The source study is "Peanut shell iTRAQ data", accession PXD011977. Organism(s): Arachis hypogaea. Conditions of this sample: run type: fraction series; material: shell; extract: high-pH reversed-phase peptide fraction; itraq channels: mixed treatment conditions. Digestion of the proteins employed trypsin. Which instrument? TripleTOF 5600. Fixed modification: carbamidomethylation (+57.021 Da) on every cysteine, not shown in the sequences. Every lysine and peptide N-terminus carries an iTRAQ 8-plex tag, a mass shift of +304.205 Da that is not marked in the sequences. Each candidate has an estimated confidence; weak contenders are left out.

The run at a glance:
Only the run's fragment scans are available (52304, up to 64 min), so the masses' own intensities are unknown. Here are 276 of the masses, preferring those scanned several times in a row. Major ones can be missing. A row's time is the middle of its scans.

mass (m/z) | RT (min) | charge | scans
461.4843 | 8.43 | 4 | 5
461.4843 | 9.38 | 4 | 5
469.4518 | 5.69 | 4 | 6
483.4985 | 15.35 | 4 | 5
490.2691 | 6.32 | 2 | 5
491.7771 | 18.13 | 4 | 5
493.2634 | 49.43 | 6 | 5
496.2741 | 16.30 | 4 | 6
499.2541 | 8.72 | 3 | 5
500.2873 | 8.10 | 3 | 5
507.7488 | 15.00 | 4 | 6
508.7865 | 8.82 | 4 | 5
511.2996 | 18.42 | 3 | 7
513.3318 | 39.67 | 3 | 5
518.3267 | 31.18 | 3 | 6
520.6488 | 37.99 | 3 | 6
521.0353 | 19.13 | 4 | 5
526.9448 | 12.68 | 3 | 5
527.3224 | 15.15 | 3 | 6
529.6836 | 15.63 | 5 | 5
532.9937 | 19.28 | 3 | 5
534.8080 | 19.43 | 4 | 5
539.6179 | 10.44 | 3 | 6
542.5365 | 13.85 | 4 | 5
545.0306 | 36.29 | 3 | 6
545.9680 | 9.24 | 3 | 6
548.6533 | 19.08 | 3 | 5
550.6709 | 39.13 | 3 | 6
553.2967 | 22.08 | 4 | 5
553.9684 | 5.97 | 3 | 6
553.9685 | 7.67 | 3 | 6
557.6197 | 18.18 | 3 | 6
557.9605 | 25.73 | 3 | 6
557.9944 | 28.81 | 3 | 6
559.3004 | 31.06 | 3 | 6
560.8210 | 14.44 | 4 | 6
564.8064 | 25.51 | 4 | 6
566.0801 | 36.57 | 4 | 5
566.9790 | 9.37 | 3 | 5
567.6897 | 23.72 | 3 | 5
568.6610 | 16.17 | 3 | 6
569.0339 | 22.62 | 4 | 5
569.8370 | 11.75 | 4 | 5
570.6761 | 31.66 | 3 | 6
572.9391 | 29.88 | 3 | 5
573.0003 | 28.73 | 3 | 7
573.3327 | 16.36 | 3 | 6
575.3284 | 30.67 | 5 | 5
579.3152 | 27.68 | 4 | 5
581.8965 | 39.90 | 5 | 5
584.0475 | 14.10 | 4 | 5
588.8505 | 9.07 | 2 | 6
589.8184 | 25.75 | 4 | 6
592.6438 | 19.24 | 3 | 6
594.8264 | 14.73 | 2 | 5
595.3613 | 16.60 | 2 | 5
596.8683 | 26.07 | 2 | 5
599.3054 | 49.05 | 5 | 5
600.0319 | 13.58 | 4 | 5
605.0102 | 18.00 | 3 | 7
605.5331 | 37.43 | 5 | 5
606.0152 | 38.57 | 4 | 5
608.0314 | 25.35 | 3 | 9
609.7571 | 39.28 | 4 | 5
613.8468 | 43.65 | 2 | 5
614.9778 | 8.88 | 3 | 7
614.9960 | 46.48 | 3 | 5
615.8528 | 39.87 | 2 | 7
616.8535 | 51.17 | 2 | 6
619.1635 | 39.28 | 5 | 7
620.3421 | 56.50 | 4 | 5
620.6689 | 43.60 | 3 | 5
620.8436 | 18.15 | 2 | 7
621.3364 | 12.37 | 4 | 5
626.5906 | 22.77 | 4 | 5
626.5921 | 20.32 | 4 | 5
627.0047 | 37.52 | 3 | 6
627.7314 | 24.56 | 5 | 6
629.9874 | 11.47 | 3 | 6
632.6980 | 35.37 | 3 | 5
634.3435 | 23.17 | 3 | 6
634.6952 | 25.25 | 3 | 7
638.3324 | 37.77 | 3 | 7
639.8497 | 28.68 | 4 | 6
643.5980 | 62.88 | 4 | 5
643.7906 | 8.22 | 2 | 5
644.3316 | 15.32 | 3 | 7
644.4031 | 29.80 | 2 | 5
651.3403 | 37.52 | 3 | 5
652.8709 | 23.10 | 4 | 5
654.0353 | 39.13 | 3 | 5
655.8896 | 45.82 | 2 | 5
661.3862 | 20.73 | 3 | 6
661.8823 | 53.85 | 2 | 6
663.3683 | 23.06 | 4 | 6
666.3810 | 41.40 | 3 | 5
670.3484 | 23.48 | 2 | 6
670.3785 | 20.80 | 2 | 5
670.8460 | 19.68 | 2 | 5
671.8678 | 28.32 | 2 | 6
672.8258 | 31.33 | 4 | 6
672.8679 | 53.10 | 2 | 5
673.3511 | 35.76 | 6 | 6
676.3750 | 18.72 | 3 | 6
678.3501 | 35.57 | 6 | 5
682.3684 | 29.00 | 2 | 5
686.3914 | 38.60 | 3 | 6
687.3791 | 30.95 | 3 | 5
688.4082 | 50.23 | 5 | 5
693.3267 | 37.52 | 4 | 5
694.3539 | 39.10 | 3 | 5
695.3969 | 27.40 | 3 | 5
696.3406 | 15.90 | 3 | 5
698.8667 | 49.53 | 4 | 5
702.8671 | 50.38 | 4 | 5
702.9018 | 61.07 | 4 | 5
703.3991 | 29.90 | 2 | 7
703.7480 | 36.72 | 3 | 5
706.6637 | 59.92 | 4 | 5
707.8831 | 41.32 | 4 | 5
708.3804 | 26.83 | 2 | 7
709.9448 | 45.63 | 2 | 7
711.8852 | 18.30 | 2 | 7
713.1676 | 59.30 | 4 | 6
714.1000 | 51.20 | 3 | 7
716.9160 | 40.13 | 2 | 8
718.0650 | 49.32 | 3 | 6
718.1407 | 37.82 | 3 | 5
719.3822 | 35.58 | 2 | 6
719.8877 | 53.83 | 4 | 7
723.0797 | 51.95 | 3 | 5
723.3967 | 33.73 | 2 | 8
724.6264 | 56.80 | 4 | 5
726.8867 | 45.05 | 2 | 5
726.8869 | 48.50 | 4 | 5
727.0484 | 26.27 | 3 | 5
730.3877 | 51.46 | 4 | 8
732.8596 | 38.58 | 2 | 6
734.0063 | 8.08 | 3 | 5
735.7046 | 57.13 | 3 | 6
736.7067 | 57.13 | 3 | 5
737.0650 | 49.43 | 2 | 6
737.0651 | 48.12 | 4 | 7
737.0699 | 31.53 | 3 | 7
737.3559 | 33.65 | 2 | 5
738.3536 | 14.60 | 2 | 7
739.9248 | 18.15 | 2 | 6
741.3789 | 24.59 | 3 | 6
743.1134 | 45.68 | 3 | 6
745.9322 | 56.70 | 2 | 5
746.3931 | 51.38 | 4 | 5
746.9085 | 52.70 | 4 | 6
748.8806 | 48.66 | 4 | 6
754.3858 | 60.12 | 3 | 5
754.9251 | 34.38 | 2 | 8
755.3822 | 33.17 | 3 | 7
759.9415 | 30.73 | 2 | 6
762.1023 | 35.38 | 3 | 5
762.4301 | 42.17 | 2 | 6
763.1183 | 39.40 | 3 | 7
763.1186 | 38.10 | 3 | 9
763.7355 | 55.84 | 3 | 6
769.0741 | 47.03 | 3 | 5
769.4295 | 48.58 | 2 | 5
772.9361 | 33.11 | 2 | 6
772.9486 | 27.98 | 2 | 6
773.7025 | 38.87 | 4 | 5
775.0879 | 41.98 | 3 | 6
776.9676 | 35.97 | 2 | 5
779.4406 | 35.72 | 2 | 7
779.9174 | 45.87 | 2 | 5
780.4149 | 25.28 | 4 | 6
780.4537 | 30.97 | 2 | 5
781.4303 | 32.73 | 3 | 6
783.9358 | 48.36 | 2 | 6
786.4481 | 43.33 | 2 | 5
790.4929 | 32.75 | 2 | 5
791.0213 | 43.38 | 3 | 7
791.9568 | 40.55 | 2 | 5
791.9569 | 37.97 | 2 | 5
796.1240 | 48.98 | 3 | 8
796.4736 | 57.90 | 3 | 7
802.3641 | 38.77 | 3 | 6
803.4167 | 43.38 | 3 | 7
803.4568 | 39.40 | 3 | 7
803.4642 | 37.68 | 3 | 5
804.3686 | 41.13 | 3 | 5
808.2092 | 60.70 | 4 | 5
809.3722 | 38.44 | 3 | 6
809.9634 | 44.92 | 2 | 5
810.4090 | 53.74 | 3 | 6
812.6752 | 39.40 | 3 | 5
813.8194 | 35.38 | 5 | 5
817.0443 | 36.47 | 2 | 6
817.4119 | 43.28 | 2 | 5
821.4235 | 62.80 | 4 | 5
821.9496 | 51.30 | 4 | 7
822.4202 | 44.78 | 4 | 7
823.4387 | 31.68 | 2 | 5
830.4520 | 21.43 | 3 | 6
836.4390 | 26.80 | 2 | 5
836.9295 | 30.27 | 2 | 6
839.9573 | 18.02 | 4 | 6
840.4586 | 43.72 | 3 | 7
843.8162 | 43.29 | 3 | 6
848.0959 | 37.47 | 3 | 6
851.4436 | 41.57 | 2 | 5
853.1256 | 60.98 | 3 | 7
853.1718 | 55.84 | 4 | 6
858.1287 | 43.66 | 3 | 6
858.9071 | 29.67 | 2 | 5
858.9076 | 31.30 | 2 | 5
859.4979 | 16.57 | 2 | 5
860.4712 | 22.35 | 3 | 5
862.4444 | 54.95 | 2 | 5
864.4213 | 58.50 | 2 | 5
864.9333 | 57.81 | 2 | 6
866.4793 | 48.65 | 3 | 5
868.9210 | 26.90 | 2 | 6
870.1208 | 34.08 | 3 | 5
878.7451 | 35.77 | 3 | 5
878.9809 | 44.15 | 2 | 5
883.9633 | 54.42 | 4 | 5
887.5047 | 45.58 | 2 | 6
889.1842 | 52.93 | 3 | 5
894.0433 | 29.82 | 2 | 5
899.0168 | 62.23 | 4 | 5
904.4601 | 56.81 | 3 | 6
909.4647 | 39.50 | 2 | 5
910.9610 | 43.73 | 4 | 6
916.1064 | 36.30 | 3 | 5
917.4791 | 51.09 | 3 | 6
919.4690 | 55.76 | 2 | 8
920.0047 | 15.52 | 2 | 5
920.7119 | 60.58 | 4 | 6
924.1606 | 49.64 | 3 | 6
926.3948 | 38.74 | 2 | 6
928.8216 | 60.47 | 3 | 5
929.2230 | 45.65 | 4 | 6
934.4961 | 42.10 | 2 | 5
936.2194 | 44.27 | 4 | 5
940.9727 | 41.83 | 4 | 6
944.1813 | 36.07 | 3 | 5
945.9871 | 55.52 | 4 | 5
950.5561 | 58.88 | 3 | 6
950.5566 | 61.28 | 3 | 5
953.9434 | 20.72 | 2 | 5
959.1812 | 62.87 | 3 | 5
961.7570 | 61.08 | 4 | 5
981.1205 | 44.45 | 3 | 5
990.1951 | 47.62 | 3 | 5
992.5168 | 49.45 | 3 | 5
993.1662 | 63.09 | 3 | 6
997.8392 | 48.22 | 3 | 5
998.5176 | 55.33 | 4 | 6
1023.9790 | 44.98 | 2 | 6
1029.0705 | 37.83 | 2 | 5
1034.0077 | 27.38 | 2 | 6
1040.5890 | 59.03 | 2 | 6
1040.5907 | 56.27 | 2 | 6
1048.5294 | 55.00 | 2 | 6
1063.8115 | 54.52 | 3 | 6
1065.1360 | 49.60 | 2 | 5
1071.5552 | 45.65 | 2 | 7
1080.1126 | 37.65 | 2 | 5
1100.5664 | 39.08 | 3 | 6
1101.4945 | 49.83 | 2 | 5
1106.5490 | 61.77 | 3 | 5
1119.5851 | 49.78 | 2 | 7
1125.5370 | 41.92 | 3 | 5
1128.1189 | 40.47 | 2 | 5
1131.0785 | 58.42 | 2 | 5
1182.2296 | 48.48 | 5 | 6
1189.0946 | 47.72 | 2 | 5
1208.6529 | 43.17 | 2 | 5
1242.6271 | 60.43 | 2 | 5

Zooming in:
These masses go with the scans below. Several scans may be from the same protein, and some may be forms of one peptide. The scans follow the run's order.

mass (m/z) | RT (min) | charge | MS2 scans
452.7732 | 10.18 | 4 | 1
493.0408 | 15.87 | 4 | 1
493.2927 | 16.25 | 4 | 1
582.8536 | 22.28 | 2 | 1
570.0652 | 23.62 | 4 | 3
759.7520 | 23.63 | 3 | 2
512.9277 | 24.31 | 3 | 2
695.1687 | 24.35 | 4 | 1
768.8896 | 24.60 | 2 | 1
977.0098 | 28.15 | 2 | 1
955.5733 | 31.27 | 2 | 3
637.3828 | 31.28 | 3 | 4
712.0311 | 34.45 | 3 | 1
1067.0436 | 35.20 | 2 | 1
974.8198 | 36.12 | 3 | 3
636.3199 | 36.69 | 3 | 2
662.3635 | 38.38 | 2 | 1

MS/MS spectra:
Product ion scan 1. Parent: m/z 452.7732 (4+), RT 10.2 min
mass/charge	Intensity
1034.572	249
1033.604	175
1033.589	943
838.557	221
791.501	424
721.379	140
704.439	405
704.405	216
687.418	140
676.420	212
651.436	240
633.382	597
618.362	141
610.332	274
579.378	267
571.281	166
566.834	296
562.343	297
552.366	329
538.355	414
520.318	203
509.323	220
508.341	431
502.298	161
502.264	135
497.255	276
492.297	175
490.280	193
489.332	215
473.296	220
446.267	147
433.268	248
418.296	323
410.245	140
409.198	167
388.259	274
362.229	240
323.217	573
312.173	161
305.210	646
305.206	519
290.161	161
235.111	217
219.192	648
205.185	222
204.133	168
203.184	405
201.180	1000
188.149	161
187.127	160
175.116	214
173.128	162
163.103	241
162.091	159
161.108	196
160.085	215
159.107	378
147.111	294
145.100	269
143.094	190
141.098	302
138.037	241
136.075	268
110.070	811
Sequences that fit:
* RTGSIVDVPAGK: 90%
Source protein: ATP synthase subunit alpha (atp1, A0A8F2YUP9)
Ion assignments:
mz,ion
508.341,y(2)
579.378,y(3)
676.420,y(4)
388.259,y(5)++
410.245,b(5)++
1033.589,b(7)
566.834,b(8)++
562.343,y(3)-NH3
305.210,cleaved tag

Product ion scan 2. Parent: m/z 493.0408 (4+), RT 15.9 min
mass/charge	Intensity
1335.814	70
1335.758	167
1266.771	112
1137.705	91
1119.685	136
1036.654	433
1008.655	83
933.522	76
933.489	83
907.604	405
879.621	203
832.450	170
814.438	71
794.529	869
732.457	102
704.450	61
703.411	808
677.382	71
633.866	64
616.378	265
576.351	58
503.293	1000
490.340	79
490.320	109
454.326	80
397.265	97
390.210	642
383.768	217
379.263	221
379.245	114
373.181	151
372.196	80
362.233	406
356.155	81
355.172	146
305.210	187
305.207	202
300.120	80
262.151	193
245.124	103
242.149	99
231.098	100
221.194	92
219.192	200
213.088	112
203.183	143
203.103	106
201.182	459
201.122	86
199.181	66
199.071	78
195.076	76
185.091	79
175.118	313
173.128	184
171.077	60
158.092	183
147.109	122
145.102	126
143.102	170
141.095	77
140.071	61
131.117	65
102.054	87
Sequences that fit:
* GKLETESLLQSR: 99%
Source protein: NAD-dependent epimerase/dehydratase domain-containing protein (Ahy_B02g057725, A0A445AD56)
Ion assignments:
mz,ion
175.118,y(1)
262.151,y(2)
390.210,y(3)
503.293,y(4)
616.378,y(5)
703.411,y(6)
832.450,y(7)
933.489,y(8)
362.233,b(1)
794.529,b(2)
907.604,b(3)
1036.654,b(4)
1137.705,b(5)
1266.771,b(6)
158.092,y(1)-NH3
245.124,y(2)-NH3
372.196,y(3)-H2O
373.181,y(3)-NH3
814.438,y(7)-H2O
1119.685,b(5)-H2O
1335.758,b(7)-H2O
879.621,a(3)
173.128,internal SL-CO
201.122,internal SL
203.103,internal ET-CO
213.088,internal ET-H2O
231.098,internal ET
242.149,internal LQ
102.054,imm. E
305.210,cleaved tag

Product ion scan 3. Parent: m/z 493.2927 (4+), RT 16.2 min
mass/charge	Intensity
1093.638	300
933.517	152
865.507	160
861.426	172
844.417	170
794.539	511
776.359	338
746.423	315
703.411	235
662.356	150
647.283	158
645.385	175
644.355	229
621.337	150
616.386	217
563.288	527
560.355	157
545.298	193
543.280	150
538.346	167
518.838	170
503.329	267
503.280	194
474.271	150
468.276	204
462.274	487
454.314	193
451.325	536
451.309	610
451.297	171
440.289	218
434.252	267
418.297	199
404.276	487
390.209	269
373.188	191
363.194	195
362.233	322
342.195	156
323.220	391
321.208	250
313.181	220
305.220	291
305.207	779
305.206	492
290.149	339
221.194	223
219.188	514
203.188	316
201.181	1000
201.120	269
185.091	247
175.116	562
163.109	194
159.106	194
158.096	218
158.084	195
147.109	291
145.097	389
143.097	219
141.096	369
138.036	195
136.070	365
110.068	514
Sequences that fit:
* GKLETESLLQSR via the M+1 peak: 99%
Source protein: NAD-dependent epimerase/dehydratase domain-containing protein (Ahy_B02g057725, A0A445AD56)
Ion assignments:
mz,ion
175.116,y(1)
390.209,y(3)
616.386,y(5)
703.411,y(6)
933.517,y(8)
362.233,b(1)
794.539,b(2)
454.314,b(3)++
518.838,b(4)++
373.188,y(3)-NH3
560.355,b(5)-H2O++

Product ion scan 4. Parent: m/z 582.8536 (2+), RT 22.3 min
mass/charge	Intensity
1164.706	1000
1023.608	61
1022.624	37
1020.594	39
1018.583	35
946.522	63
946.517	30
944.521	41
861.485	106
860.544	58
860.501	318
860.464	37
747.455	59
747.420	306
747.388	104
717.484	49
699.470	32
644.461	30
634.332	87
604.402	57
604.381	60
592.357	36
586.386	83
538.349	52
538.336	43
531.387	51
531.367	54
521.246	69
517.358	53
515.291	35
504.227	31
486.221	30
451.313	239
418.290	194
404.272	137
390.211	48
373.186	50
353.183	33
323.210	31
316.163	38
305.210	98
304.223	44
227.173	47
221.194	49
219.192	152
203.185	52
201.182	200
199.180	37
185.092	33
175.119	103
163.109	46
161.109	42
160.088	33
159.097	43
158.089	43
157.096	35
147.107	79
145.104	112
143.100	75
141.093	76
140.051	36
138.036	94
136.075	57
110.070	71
Sequences that fit:
* ILIMGGTR: 75%
Source protein: NAD-dependent epimerase/dehydratase domain-containing protein (Ahy_B02g057725, A0A445AD56), if the peptide is right
Ion assignments:
mz,ion
175.119,y(1)
390.211,y(4)
521.246,y(5)
634.332,y(6)
747.420,y(7)
418.290,b(1)
531.387,b(2)
644.461,b(3)
158.089,y(1)-NH3
316.163,y(3)-NH3
373.186,y(4)-NH3
504.227,y(5)-NH3
1164.706,precursor
305.210,cleaved tag

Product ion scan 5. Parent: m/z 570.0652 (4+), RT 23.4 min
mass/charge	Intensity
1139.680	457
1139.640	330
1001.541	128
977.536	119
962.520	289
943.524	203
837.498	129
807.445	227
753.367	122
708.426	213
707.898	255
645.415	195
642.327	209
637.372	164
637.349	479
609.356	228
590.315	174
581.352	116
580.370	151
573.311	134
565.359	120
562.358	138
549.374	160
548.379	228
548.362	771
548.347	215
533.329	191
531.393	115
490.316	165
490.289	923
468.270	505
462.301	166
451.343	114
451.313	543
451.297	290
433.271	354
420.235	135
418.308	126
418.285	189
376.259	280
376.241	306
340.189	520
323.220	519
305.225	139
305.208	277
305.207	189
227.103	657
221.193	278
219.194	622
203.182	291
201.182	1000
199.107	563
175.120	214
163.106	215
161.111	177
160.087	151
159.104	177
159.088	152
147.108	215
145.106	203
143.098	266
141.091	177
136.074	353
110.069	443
Sequences that fit:
* AGGFPEPELIHYNPK: 99%
Source protein: NAD-dependent epimerase/dehydratase domain-containing protein (Ahy_B02g057725, A0A445AD56)
Ion assignments:
mz,ion
451.313,y(1)
548.379,y(2)
962.520,y(5)
707.898,y(9)++
376.241,b(1)
433.271,b(2)
490.289,b(3)
637.372,b(4)
462.301,a(3)
110.069,imm. H
136.074,imm. Y
305.208,cleaved tag

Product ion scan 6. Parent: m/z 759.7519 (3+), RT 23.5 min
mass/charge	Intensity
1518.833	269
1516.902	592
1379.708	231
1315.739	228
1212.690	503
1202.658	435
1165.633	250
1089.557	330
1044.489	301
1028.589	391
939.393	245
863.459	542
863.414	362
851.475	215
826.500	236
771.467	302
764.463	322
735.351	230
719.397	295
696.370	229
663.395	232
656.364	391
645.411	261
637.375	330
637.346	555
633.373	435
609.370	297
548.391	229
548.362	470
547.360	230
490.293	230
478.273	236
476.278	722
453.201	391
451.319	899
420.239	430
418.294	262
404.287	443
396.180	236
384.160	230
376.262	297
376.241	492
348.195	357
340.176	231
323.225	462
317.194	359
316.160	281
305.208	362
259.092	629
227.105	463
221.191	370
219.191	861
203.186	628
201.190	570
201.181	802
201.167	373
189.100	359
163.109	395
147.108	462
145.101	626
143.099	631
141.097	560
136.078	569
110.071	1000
Sequences that fit:
* AGGFPEPELIHYNPK: 99%
Source protein: NAD-dependent epimerase/dehydratase domain-containing protein (Ahy_B02g057725, A0A445AD56)
Ion assignments:
mz,ion
451.319,y(1)
490.293,b(3)
863.459,b(6)
1089.557,b(8)
1202.658,b(9)
1315.739,b(10)
110.071,imm. H
136.078,imm. Y

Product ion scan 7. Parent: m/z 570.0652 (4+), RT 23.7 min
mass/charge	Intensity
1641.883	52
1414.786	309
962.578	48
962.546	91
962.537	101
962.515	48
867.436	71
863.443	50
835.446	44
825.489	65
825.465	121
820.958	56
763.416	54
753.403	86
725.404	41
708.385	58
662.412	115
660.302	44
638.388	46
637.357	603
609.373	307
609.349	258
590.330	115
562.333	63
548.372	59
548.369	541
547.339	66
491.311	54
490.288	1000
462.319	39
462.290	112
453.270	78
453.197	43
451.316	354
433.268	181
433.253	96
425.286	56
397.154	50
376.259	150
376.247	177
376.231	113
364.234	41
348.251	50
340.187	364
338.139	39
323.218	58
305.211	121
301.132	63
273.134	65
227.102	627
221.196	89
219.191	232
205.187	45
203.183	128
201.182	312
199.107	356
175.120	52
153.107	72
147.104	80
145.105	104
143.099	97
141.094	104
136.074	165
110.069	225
Same precursor as scan 5 and at about the same time. Shared peaks include that scan's b(1), b(2), b(3), b(4), y(1), y(2) and y(5).
Sequences that fit:
* AGGFPEPELIHYNPK: 99%
Source protein: NAD-dependent epimerase/dehydratase domain-containing protein (Ahy_B02g057725, A0A445AD56)
Ion assignments:
mz,ion
451.316,y(1)
548.372,y(2)
662.412,y(3)
825.465,y(4)
962.537,y(5)
1414.786,y(9)
820.958,y(11)++
376.247,b(1)
433.268,b(2)
490.288,b(3)
637.357,b(4)
863.443,b(6)
763.416,y(10)-H2O++
348.251,a(1)
462.290,a(3)
340.187,internal PEL
364.234,internal LIH
453.197,internal PEPE
453.270,internal PELI
590.330,internal PELIH
110.069,imm. H
136.074,imm. Y
305.211,cleaved tag

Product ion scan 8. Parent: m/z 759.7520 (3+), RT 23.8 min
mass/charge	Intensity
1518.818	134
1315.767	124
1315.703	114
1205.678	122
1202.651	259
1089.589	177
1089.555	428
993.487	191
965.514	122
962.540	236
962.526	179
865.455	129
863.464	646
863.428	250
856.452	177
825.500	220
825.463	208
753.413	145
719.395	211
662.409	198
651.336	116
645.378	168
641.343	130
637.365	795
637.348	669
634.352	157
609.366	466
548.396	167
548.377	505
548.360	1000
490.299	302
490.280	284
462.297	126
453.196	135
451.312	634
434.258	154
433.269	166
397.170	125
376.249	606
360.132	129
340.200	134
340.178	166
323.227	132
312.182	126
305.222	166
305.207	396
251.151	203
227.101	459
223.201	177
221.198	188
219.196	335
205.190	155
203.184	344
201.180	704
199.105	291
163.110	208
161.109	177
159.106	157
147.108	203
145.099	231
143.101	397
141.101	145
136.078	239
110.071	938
Same precursor as scan 6 and at about the same time. Shared peaks include that scan's b(3), b(6), b(8), b(9) and y(1).
Sequences that fit:
* AGGFPEPELIHYNPK: 99%
Source protein: NAD-dependent epimerase/dehydratase domain-containing protein (Ahy_B02g057725, A0A445AD56)
Ion assignments:
mz,ion
451.312,y(1)
548.377,y(2)
662.409,y(3)
825.463,y(4)
962.540,y(5)
376.249,b(1)
433.269,b(2)
490.299,b(3)
637.365,b(4)
863.464,b(6)
1089.555,b(8)
1202.651,b(9)
1315.703,b(10)
865.455,b(13)++
645.378,y(3)-NH3
856.452,b(13)-H2O++
462.297,a(3)
609.366,a(4)
453.196,internal PEPE
110.071,imm. H
136.078,imm. Y

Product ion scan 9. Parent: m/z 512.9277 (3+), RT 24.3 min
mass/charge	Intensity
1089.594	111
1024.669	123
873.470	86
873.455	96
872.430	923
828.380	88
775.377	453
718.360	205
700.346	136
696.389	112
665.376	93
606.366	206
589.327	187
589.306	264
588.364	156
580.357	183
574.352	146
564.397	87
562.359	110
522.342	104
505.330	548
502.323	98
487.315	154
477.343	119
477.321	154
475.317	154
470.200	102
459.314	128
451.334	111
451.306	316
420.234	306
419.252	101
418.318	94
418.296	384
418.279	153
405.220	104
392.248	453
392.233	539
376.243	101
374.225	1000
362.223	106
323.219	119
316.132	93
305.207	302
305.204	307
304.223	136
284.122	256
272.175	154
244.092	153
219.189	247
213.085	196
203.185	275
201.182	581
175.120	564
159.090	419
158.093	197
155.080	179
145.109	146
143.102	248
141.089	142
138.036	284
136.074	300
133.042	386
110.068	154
Sequences that fit:
* SLCPGEWIDR: 99%
Source protein: Cytochrome c oxidase subunit 6b-1 (Ahy_B07g086174, A0A444Y9E9)
Ion assignments:
mz,ion
175.120,y(1)
589.306,y(4)
718.360,y(5)
775.377,y(6)
872.430,y(7)
392.248,b(1)
505.330,b(2)
158.093,y(1)-NH3
700.346,y(5)-H2O
487.315,b(2)-H2O
159.090,imm. W

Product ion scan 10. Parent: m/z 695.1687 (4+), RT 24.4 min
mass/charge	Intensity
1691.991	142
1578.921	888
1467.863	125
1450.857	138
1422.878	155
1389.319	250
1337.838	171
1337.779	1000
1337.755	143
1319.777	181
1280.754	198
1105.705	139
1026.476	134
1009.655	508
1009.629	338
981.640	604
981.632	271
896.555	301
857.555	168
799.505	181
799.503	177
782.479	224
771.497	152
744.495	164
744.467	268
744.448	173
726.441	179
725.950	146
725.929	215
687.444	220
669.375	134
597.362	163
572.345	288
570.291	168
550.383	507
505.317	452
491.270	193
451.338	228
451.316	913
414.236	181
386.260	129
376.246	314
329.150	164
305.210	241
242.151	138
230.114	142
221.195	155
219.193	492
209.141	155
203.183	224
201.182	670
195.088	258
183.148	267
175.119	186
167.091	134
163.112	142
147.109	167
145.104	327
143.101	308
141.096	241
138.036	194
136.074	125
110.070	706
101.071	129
Sequences that fit:
* AGRPIPIPSSGLQITQLGHVK: 99%
Source protein: NAD-dependent epimerase/dehydratase domain-containing protein (Ahy_B02g057725, A0A445AD56)
Ion assignments:
mz,ion
451.316,y(1)
550.383,y(2)
687.444,y(3)
744.467,y(4)
857.555,y(5)
782.479,y(19)+++
376.246,b(1)
799.505,b(5)
896.555,b(6)
1009.655,b(7)
505.317,b(7)++
597.362,b(9)++
1280.754,b(10)
1337.779,b(11)
1450.857,b(12)
725.929,b(12)++
1578.921,b(13)
1691.991,b(14)
1422.878,y(10)-H2O
572.345,b(3)-NH3
1319.777,b(11)-H2O
981.640,a(7)
1389.319,precursor++
167.091,internal GH-CO
195.088,internal GH
230.114,internal TQ
242.151,internal LQ
101.071,imm. Q
110.070,imm. H
305.210,cleaved tag

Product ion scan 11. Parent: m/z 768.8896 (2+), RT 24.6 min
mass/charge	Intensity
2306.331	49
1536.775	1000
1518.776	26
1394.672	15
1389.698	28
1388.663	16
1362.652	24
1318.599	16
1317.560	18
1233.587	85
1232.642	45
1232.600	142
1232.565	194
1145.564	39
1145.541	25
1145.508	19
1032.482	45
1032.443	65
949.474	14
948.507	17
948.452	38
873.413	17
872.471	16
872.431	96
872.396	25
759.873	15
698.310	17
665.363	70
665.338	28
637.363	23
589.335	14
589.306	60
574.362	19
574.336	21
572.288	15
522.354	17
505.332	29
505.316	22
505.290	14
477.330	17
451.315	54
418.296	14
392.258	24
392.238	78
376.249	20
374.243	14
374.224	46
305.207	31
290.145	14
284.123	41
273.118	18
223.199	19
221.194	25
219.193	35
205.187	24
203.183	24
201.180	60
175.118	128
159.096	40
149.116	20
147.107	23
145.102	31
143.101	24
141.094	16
Same neutral mass as scan 9, in a different charge state and at about the same time. Recurring here: that scan's b(1), b(2), y(1), y(4) and y(7).
Sequences that fit:
* SLCPGEWIDR: 99%
Source protein: Cytochrome c oxidase subunit 6b-1 (Ahy_B07g086174, A0A444Y9E9)
Ion assignments:
mz,ion
175.118,y(1)
290.145,y(2)
589.306,y(4)
872.431,y(7)
1032.443,y(8)
1145.541,y(9)
392.238,b(1)
505.332,b(2)
665.363,b(3)
1362.652,b(9)
273.118,y(2)-NH3
572.288,y(4)-NH3
477.330,a(2)
637.363,a(3)
759.873,precursor-H2O++
1536.775,precursor
284.123,internal PGE
698.310,internal PGEWID

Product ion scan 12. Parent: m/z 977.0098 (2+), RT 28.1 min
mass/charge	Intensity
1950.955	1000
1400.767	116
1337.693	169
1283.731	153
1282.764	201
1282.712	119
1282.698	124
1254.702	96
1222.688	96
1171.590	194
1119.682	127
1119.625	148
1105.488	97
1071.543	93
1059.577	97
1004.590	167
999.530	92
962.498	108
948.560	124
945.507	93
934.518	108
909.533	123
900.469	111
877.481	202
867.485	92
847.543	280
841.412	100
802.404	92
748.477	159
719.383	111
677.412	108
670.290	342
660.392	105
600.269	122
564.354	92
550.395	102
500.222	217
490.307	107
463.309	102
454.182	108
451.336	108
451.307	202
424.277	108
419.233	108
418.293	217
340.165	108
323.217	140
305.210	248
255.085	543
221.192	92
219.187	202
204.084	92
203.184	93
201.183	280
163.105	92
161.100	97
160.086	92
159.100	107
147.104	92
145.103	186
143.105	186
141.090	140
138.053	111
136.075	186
Sequences that fit: not identified

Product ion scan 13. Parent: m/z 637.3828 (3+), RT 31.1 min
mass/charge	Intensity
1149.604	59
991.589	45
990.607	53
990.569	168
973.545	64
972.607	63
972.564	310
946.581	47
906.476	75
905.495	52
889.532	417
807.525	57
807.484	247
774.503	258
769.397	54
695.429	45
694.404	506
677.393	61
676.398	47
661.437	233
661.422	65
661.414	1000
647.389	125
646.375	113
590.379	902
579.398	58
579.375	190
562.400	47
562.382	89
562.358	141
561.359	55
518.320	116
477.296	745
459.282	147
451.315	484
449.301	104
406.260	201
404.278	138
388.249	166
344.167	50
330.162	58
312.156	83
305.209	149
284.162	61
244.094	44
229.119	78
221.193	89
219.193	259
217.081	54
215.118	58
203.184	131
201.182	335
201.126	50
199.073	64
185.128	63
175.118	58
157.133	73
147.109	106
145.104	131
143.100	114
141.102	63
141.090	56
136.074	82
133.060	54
Sequences that fit:
* TAIAIDTILN[Deamidated]QK: 99%
Source protein: ATP synthase subunit alpha (atp1, A0A8F2YUP9)
Ion assignments:
mz,ion
451.315,y(1)
579.375,y(2)
694.404,y(3)
807.484,y(4)
406.260,b(1)
477.296,b(2)
590.379,b(3)
661.422,b(4)
774.503,b(5)
889.532,b(6)
990.569,b(7)
562.358,y(2)-NH3
459.282,b(2)-H2O
972.564,b(7)-H2O
449.301,a(2)
562.382,a(3)
157.133,internal AI-CO
185.128,internal AI
217.081,internal DT
229.119,internal ID
244.094,internal N[Deamidated]Q

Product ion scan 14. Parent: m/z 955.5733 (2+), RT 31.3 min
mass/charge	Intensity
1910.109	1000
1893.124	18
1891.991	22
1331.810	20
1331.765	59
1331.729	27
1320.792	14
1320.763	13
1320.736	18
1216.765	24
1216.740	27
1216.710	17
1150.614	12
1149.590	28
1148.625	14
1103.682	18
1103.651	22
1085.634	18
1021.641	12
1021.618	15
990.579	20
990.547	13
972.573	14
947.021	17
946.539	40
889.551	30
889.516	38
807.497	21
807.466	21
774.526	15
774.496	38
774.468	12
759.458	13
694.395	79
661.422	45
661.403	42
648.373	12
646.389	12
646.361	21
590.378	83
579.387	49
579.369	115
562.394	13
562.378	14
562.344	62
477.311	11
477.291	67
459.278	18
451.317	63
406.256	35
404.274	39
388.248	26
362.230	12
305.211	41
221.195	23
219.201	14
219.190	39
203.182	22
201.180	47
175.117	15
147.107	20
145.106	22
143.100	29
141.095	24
The same neutral mass as scan 13, in a different charge state and at about the same time. The peaks in common include scan 13's b(4), b(5), b(6), b(7), y(1), y(2), y(3) and y(4).
Sequences that fit:
* TAIAIDTILN[Deamidated]QK: 99%
Source protein: ATP synthase subunit alpha (atp1, A0A8F2YUP9)
Ion assignments:
mz,ion
451.317,y(1)
579.369,y(2)
694.395,y(3)
807.497,y(4)
1021.618,y(6)
1320.763,y(9)
406.256,b(1)
477.291,b(2)
590.378,b(3)
661.422,b(4)
774.496,b(5)
889.516,b(6)
990.579,b(7)
1103.651,b(8)
1216.740,b(9)
1331.765,b(10)
562.344,y(2)-NH3
459.278,b(2)-H2O
972.573,b(7)-H2O
1085.634,b(8)-H2O
562.394,a(3)
305.211,cleaved tag

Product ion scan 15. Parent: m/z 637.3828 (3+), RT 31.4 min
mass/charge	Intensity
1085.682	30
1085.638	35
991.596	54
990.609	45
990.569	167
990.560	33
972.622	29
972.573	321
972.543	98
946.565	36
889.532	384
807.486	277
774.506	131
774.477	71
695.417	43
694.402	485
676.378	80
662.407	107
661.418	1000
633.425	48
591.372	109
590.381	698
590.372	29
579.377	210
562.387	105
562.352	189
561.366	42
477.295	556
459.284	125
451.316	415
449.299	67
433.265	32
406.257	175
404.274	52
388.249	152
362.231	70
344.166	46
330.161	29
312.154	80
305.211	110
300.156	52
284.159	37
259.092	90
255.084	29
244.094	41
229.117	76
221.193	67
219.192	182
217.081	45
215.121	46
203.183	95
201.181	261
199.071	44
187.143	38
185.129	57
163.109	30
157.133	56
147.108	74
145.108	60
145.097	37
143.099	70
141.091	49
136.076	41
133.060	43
Same precursor as scan 13 and at about the same time. The peaks in common include that scan's b(4), b(5), b(6), b(7), y(1), y(2), y(3) and y(4).
Sequences that fit:
* TAIAIDTILN[Deamidated]QK: 99%
Source protein: ATP synthase subunit alpha (atp1, A0A8F2YUP9)
Ion assignments:
mz,ion
451.316,y(1)
579.377,y(2)
694.402,y(3)
807.486,y(4)
406.257,b(1)
477.295,b(2)
590.381,b(3)
661.418,b(4)
774.506,b(5)
889.532,b(6)
990.569,b(7)
561.366,y(2)-H2O
562.352,y(2)-NH3
459.284,b(2)-H2O
972.573,b(7)-H2O
1085.638,b(8)-H2O
449.299,a(2)
562.387,a(3)
633.425,a(4)
157.133,internal AI-CO
185.129,internal AI
199.071,internal DT-H2O
217.081,internal DT
229.117,internal ID
244.094,internal N[Deamidated]Q
300.156,internal AID
305.211,cleaved tag

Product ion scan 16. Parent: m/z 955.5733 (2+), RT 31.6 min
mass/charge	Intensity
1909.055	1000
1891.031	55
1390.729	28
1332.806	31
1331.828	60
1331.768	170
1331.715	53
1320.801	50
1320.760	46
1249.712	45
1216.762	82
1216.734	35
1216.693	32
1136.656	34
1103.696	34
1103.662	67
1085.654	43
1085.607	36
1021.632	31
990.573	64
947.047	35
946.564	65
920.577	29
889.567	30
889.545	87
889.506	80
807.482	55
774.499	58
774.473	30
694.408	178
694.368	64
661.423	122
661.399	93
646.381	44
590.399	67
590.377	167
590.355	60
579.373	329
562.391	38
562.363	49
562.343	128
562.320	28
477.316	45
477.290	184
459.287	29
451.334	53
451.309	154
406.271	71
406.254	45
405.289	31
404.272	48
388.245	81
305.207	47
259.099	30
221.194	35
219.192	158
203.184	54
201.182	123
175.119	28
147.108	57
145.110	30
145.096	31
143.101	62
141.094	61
The same precursor as scan 14 and at about the same time. The peaks in common include scan 14's b(8), b(9), b(10), y(2), y(3), y(4), y(6) and y(9).
Sequences that fit:
* TAIAIDTILN[Deamidated]QK: 99%
Source protein: ATP synthase subunit alpha (atp1, A0A8F2YUP9)
Ion assignments:
mz,ion
579.373,y(2)
694.408,y(3)
807.482,y(4)
920.577,y(5)
1021.632,y(6)
1136.656,y(7)
1249.712,y(8)
1320.760,y(9)
406.254,b(1)
477.290,b(2)
590.377,b(3)
661.423,b(4)
774.499,b(5)
889.545,b(6)
990.573,b(7)
1103.662,b(8)
1216.734,b(9)
1331.768,b(10)
562.343,y(2)-NH3
459.287,b(2)-H2O
1085.654,b(8)-H2O
562.391,a(3)
946.564,precursor-H2O++
947.047,precursor-NH3++

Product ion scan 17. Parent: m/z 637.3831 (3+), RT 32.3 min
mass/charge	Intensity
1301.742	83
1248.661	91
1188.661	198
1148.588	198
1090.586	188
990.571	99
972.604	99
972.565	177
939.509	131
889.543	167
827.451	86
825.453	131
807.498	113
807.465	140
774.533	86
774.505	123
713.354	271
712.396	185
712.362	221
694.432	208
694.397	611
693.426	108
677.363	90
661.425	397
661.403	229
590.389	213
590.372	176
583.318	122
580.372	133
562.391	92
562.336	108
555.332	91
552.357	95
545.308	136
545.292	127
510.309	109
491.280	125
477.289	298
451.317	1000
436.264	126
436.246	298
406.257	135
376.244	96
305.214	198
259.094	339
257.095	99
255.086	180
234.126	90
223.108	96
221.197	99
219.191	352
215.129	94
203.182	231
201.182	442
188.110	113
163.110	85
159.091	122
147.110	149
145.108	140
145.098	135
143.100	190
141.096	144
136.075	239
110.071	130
Same precursor as scan 13. A modification may sit on another residue here, which would move the fragments between the two sites. Shared peaks include that scan's b(3), b(4), b(5), b(6), b(7), y(1), y(3) and y(4).
Sequences that fit:
* TAIAIDTILNQ[Deamidated]K: 90%
* TAIAIDTILN[Deamidated]QK: 5%
Positional isomers that this scan does not fully resolve.
Source protein: ATP synthase subunit alpha (atp1, A0A8F2YUP9)
Ion assignments for the leading candidate:
mz,ion
451.317,y(1)
580.372,y(2)
694.397,y(3)
807.498,y(4)
406.257,b(1)
477.289,b(2)
590.389,b(3)
661.425,b(4)
774.505,b(5)
889.543,b(6)
990.571,b(7)
972.565,b(7)-H2O
562.391,a(3)
305.214,cleaved tag

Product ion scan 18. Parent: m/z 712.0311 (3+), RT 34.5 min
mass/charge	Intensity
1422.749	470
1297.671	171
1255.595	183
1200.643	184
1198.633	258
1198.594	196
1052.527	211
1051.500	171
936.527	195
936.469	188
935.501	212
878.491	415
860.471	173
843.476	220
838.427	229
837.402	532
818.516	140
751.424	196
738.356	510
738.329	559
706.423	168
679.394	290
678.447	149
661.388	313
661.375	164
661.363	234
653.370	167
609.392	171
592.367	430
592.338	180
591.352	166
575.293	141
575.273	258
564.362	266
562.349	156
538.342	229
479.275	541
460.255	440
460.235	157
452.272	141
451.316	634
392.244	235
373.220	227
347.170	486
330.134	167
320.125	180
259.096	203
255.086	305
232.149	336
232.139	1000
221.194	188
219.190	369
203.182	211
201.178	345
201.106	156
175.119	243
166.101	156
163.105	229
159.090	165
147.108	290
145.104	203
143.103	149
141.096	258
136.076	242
Sequences that fit:
* SSLSAQGFDVVYDIN[Deamidated]GR via the M+1 peak: 90%
Source protein: NAD-dependent epimerase/dehydratase domain-containing protein (Ahy_B02g057725, A0A445AD56)
Ion assignments:
mz,ion
175.119,y(1)
232.139,y(2)
347.170,y(3)
460.255,y(4)
575.273,y(5)
738.329,y(6)
837.402,y(7)
936.469,y(8)
1051.500,y(9)
1198.594,y(10)
1255.595,y(11)
392.244,b(1)
479.275,b(2)
592.367,b(3)
679.394,b(4)
878.491,b(6)
935.501,b(7)
460.235,y(8)-NH3++
661.388,b(4)-H2O
860.471,b(6)-H2O
564.362,a(3)
320.125,internal GFD
136.076,imm. Y

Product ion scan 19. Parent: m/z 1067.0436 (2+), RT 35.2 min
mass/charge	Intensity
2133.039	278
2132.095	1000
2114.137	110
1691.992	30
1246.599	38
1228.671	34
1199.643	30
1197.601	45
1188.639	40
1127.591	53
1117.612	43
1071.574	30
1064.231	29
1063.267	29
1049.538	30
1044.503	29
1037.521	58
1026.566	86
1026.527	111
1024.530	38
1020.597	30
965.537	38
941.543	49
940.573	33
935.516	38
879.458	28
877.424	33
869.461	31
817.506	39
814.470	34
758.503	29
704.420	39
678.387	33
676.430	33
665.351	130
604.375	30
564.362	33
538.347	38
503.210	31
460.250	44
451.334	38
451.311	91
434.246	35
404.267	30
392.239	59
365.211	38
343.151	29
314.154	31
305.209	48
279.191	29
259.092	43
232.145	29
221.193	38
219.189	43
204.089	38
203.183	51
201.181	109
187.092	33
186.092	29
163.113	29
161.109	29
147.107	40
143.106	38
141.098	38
Sequences that fit:
* SSLSAQGFDVVYDIN[Deamidated]GR: 35%
Source protein: NAD-dependent epimerase/dehydratase domain-containing protein (Ahy_B02g057725, A0A445AD56), if the peptide is right
Ion assignments:
mz,ion
232.145,y(2)
460.250,y(4)
392.239,b(1)
935.516,b(7)
1197.601,b(9)
564.362,a(3)
305.209,cleaved tag

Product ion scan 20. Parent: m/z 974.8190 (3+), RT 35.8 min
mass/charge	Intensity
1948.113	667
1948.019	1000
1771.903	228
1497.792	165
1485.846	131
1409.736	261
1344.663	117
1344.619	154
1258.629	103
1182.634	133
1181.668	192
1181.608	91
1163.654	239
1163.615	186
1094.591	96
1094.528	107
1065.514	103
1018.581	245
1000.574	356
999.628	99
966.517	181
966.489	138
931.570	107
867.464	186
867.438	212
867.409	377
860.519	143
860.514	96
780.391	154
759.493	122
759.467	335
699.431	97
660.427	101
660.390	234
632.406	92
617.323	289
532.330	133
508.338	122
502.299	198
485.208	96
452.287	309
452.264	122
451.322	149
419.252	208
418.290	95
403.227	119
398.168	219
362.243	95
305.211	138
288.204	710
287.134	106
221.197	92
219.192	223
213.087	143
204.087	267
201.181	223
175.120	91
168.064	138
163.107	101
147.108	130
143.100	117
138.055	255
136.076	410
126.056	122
Sequences that fit: no reliable match

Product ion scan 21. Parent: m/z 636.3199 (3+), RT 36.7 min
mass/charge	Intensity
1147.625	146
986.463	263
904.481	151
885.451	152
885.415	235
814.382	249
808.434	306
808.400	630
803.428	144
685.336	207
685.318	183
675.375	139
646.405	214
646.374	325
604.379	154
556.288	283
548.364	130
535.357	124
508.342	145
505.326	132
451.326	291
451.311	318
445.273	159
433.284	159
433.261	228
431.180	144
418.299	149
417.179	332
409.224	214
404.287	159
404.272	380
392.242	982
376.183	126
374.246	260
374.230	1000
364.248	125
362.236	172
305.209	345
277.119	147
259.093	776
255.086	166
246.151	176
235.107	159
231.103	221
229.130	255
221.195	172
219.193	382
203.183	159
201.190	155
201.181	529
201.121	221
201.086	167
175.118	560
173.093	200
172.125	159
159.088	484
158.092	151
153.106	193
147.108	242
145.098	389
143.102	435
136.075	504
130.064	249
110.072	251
Sequences that fit:
* SPFGDLTAEEFYAR: 99%
Source protein: Caffeoylshikimate esterase (Ahy_B09g099056, A0A444XSU4)
Ion assignments:
mz,ion
175.118,y(1)
409.224,y(3)
556.288,y(4)
685.336,y(5)
814.382,y(6)
885.415,y(7)
986.463,y(8)
392.242,b(1)
808.400,b(5)
158.092,y(1)-NH3
229.130,y(2)-NH3
675.375,b(4)-H2O
364.248,a(1)
417.179,internal PFGD
431.180,internal TAEE
136.075,imm. Y

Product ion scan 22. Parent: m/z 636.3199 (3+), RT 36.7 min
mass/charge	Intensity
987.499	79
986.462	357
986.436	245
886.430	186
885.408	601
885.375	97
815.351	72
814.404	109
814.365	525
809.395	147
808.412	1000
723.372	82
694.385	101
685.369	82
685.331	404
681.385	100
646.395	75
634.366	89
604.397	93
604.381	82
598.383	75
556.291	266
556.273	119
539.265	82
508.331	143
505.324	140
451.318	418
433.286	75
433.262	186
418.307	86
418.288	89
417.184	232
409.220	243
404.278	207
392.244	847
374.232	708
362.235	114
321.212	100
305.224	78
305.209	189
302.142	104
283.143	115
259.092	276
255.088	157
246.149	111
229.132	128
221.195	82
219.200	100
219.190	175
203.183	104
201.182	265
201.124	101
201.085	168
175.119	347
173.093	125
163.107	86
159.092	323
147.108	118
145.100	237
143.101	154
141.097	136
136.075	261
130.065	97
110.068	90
The same precursor as scan 21 and at about the same time. Shared peaks include scan 21's b(5), y(1), y(3), y(4), y(5), y(6), y(7) and y(8).
Sequences that fit:
* SPFGDLTAEEFYAR: 99%
Source protein: Caffeoylshikimate esterase (Ahy_B09g099056, A0A444XSU4)
Ion assignments:
mz,ion
175.119,y(1)
409.220,y(3)
556.291,y(4)
685.331,y(5)
814.365,y(6)
885.408,y(7)
986.462,y(8)
392.244,b(1)
808.412,b(5)
229.132,y(2)-NH3
539.265,y(4)-NH3
136.075,imm. Y

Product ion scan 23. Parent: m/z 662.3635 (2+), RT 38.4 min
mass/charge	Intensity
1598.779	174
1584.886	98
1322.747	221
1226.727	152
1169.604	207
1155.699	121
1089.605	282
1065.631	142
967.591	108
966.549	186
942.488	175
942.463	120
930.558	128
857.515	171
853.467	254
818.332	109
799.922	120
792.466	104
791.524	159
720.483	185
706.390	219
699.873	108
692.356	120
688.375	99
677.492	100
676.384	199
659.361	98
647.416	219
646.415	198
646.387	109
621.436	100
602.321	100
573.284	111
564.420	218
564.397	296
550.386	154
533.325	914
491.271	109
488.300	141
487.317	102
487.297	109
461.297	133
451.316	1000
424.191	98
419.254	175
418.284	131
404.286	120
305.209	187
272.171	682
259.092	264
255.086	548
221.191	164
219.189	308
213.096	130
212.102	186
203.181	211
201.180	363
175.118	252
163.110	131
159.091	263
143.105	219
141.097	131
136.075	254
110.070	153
Sequences that fit: no confident match

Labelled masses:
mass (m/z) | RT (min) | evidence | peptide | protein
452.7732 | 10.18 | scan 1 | RTGSIVDVPAGK | atp1
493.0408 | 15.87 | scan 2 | GKLETESLLQSR | NAD-dependent epimerase/dehydratase domain-containing protein (A0A445AD56)
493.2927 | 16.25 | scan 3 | GKLETESLLQSR via the M+1 peak | NAD-dependent epimerase/dehydratase domain-containing protein (A0A445AD56)
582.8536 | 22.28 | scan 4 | ILIMGGTR (uncertain) | NAD-dependent epimerase/dehydratase domain-containing protein (A0A445AD56), if the peptide is right
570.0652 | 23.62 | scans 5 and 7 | AGGFPEPELIHYNPK | NAD-dependent epimerase/dehydratase domain-containing protein (A0A445AD56)
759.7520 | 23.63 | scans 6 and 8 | AGGFPEPELIHYNPK | NAD-dependent epimerase/dehydratase domain-containing protein (A0A445AD56)
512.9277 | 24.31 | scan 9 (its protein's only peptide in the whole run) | SLCPGEWIDR | Cytochrome c oxidase subunit 6b-1 (A0A444Y9E9) (rests on one peptide)
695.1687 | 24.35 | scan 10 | AGRPIPIPSSGLQITQLGHVK | NAD-dependent epimerase/dehydratase domain-containing protein (A0A445AD56)
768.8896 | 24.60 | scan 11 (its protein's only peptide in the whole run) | SLCPGEWIDR | Cytochrome c oxidase subunit 6b-1 (A0A444Y9E9) (rests on one peptide)
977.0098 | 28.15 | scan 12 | unassigned | -
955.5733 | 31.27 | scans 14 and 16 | TAIAIDTILN[Deamidated]QK | atp1
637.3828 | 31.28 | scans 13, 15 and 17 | TAIAIDTILN[Deamidated]QK | atp1
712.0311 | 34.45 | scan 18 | SSLSAQGFDVVYDIN[Deamidated]GR via the M+1 peak | NAD-dependent epimerase/dehydratase domain-containing protein (A0A445AD56)
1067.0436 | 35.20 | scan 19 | SSLSAQGFDVVYDIN[Deamidated]GR (only a guess) | NAD-dependent epimerase/dehydratase domain-containing protein (A0A445AD56), if the peptide is right
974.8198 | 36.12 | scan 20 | unassigned | -
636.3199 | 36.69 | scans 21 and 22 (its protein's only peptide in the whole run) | SPFGDLTAEEFYAR | Caffeoylshikimate esterase (A0A444XSU4) (rests on one peptide)
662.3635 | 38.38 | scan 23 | unassigned | -

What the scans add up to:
- Scans 1, 13, 14, 15, 16 and 17: 2 peptides of ATP synthase subunit alpha (atp1, A0A8F2YUP9). These scans cover residues 92-103 and 178-189 of its 507 residues.
- Scans 2, 3, 5, 6, 7, 8, 10 and 18: 4 peptides of NAD-dependent epimerase/dehydratase domain-containing protein (Ahy_B02g057725, A0A445AD56). These scans cover residues 130-146, 195-206, 237-257 and 297-311 of its 384 residues. Scans 4 and 19 may belong here too.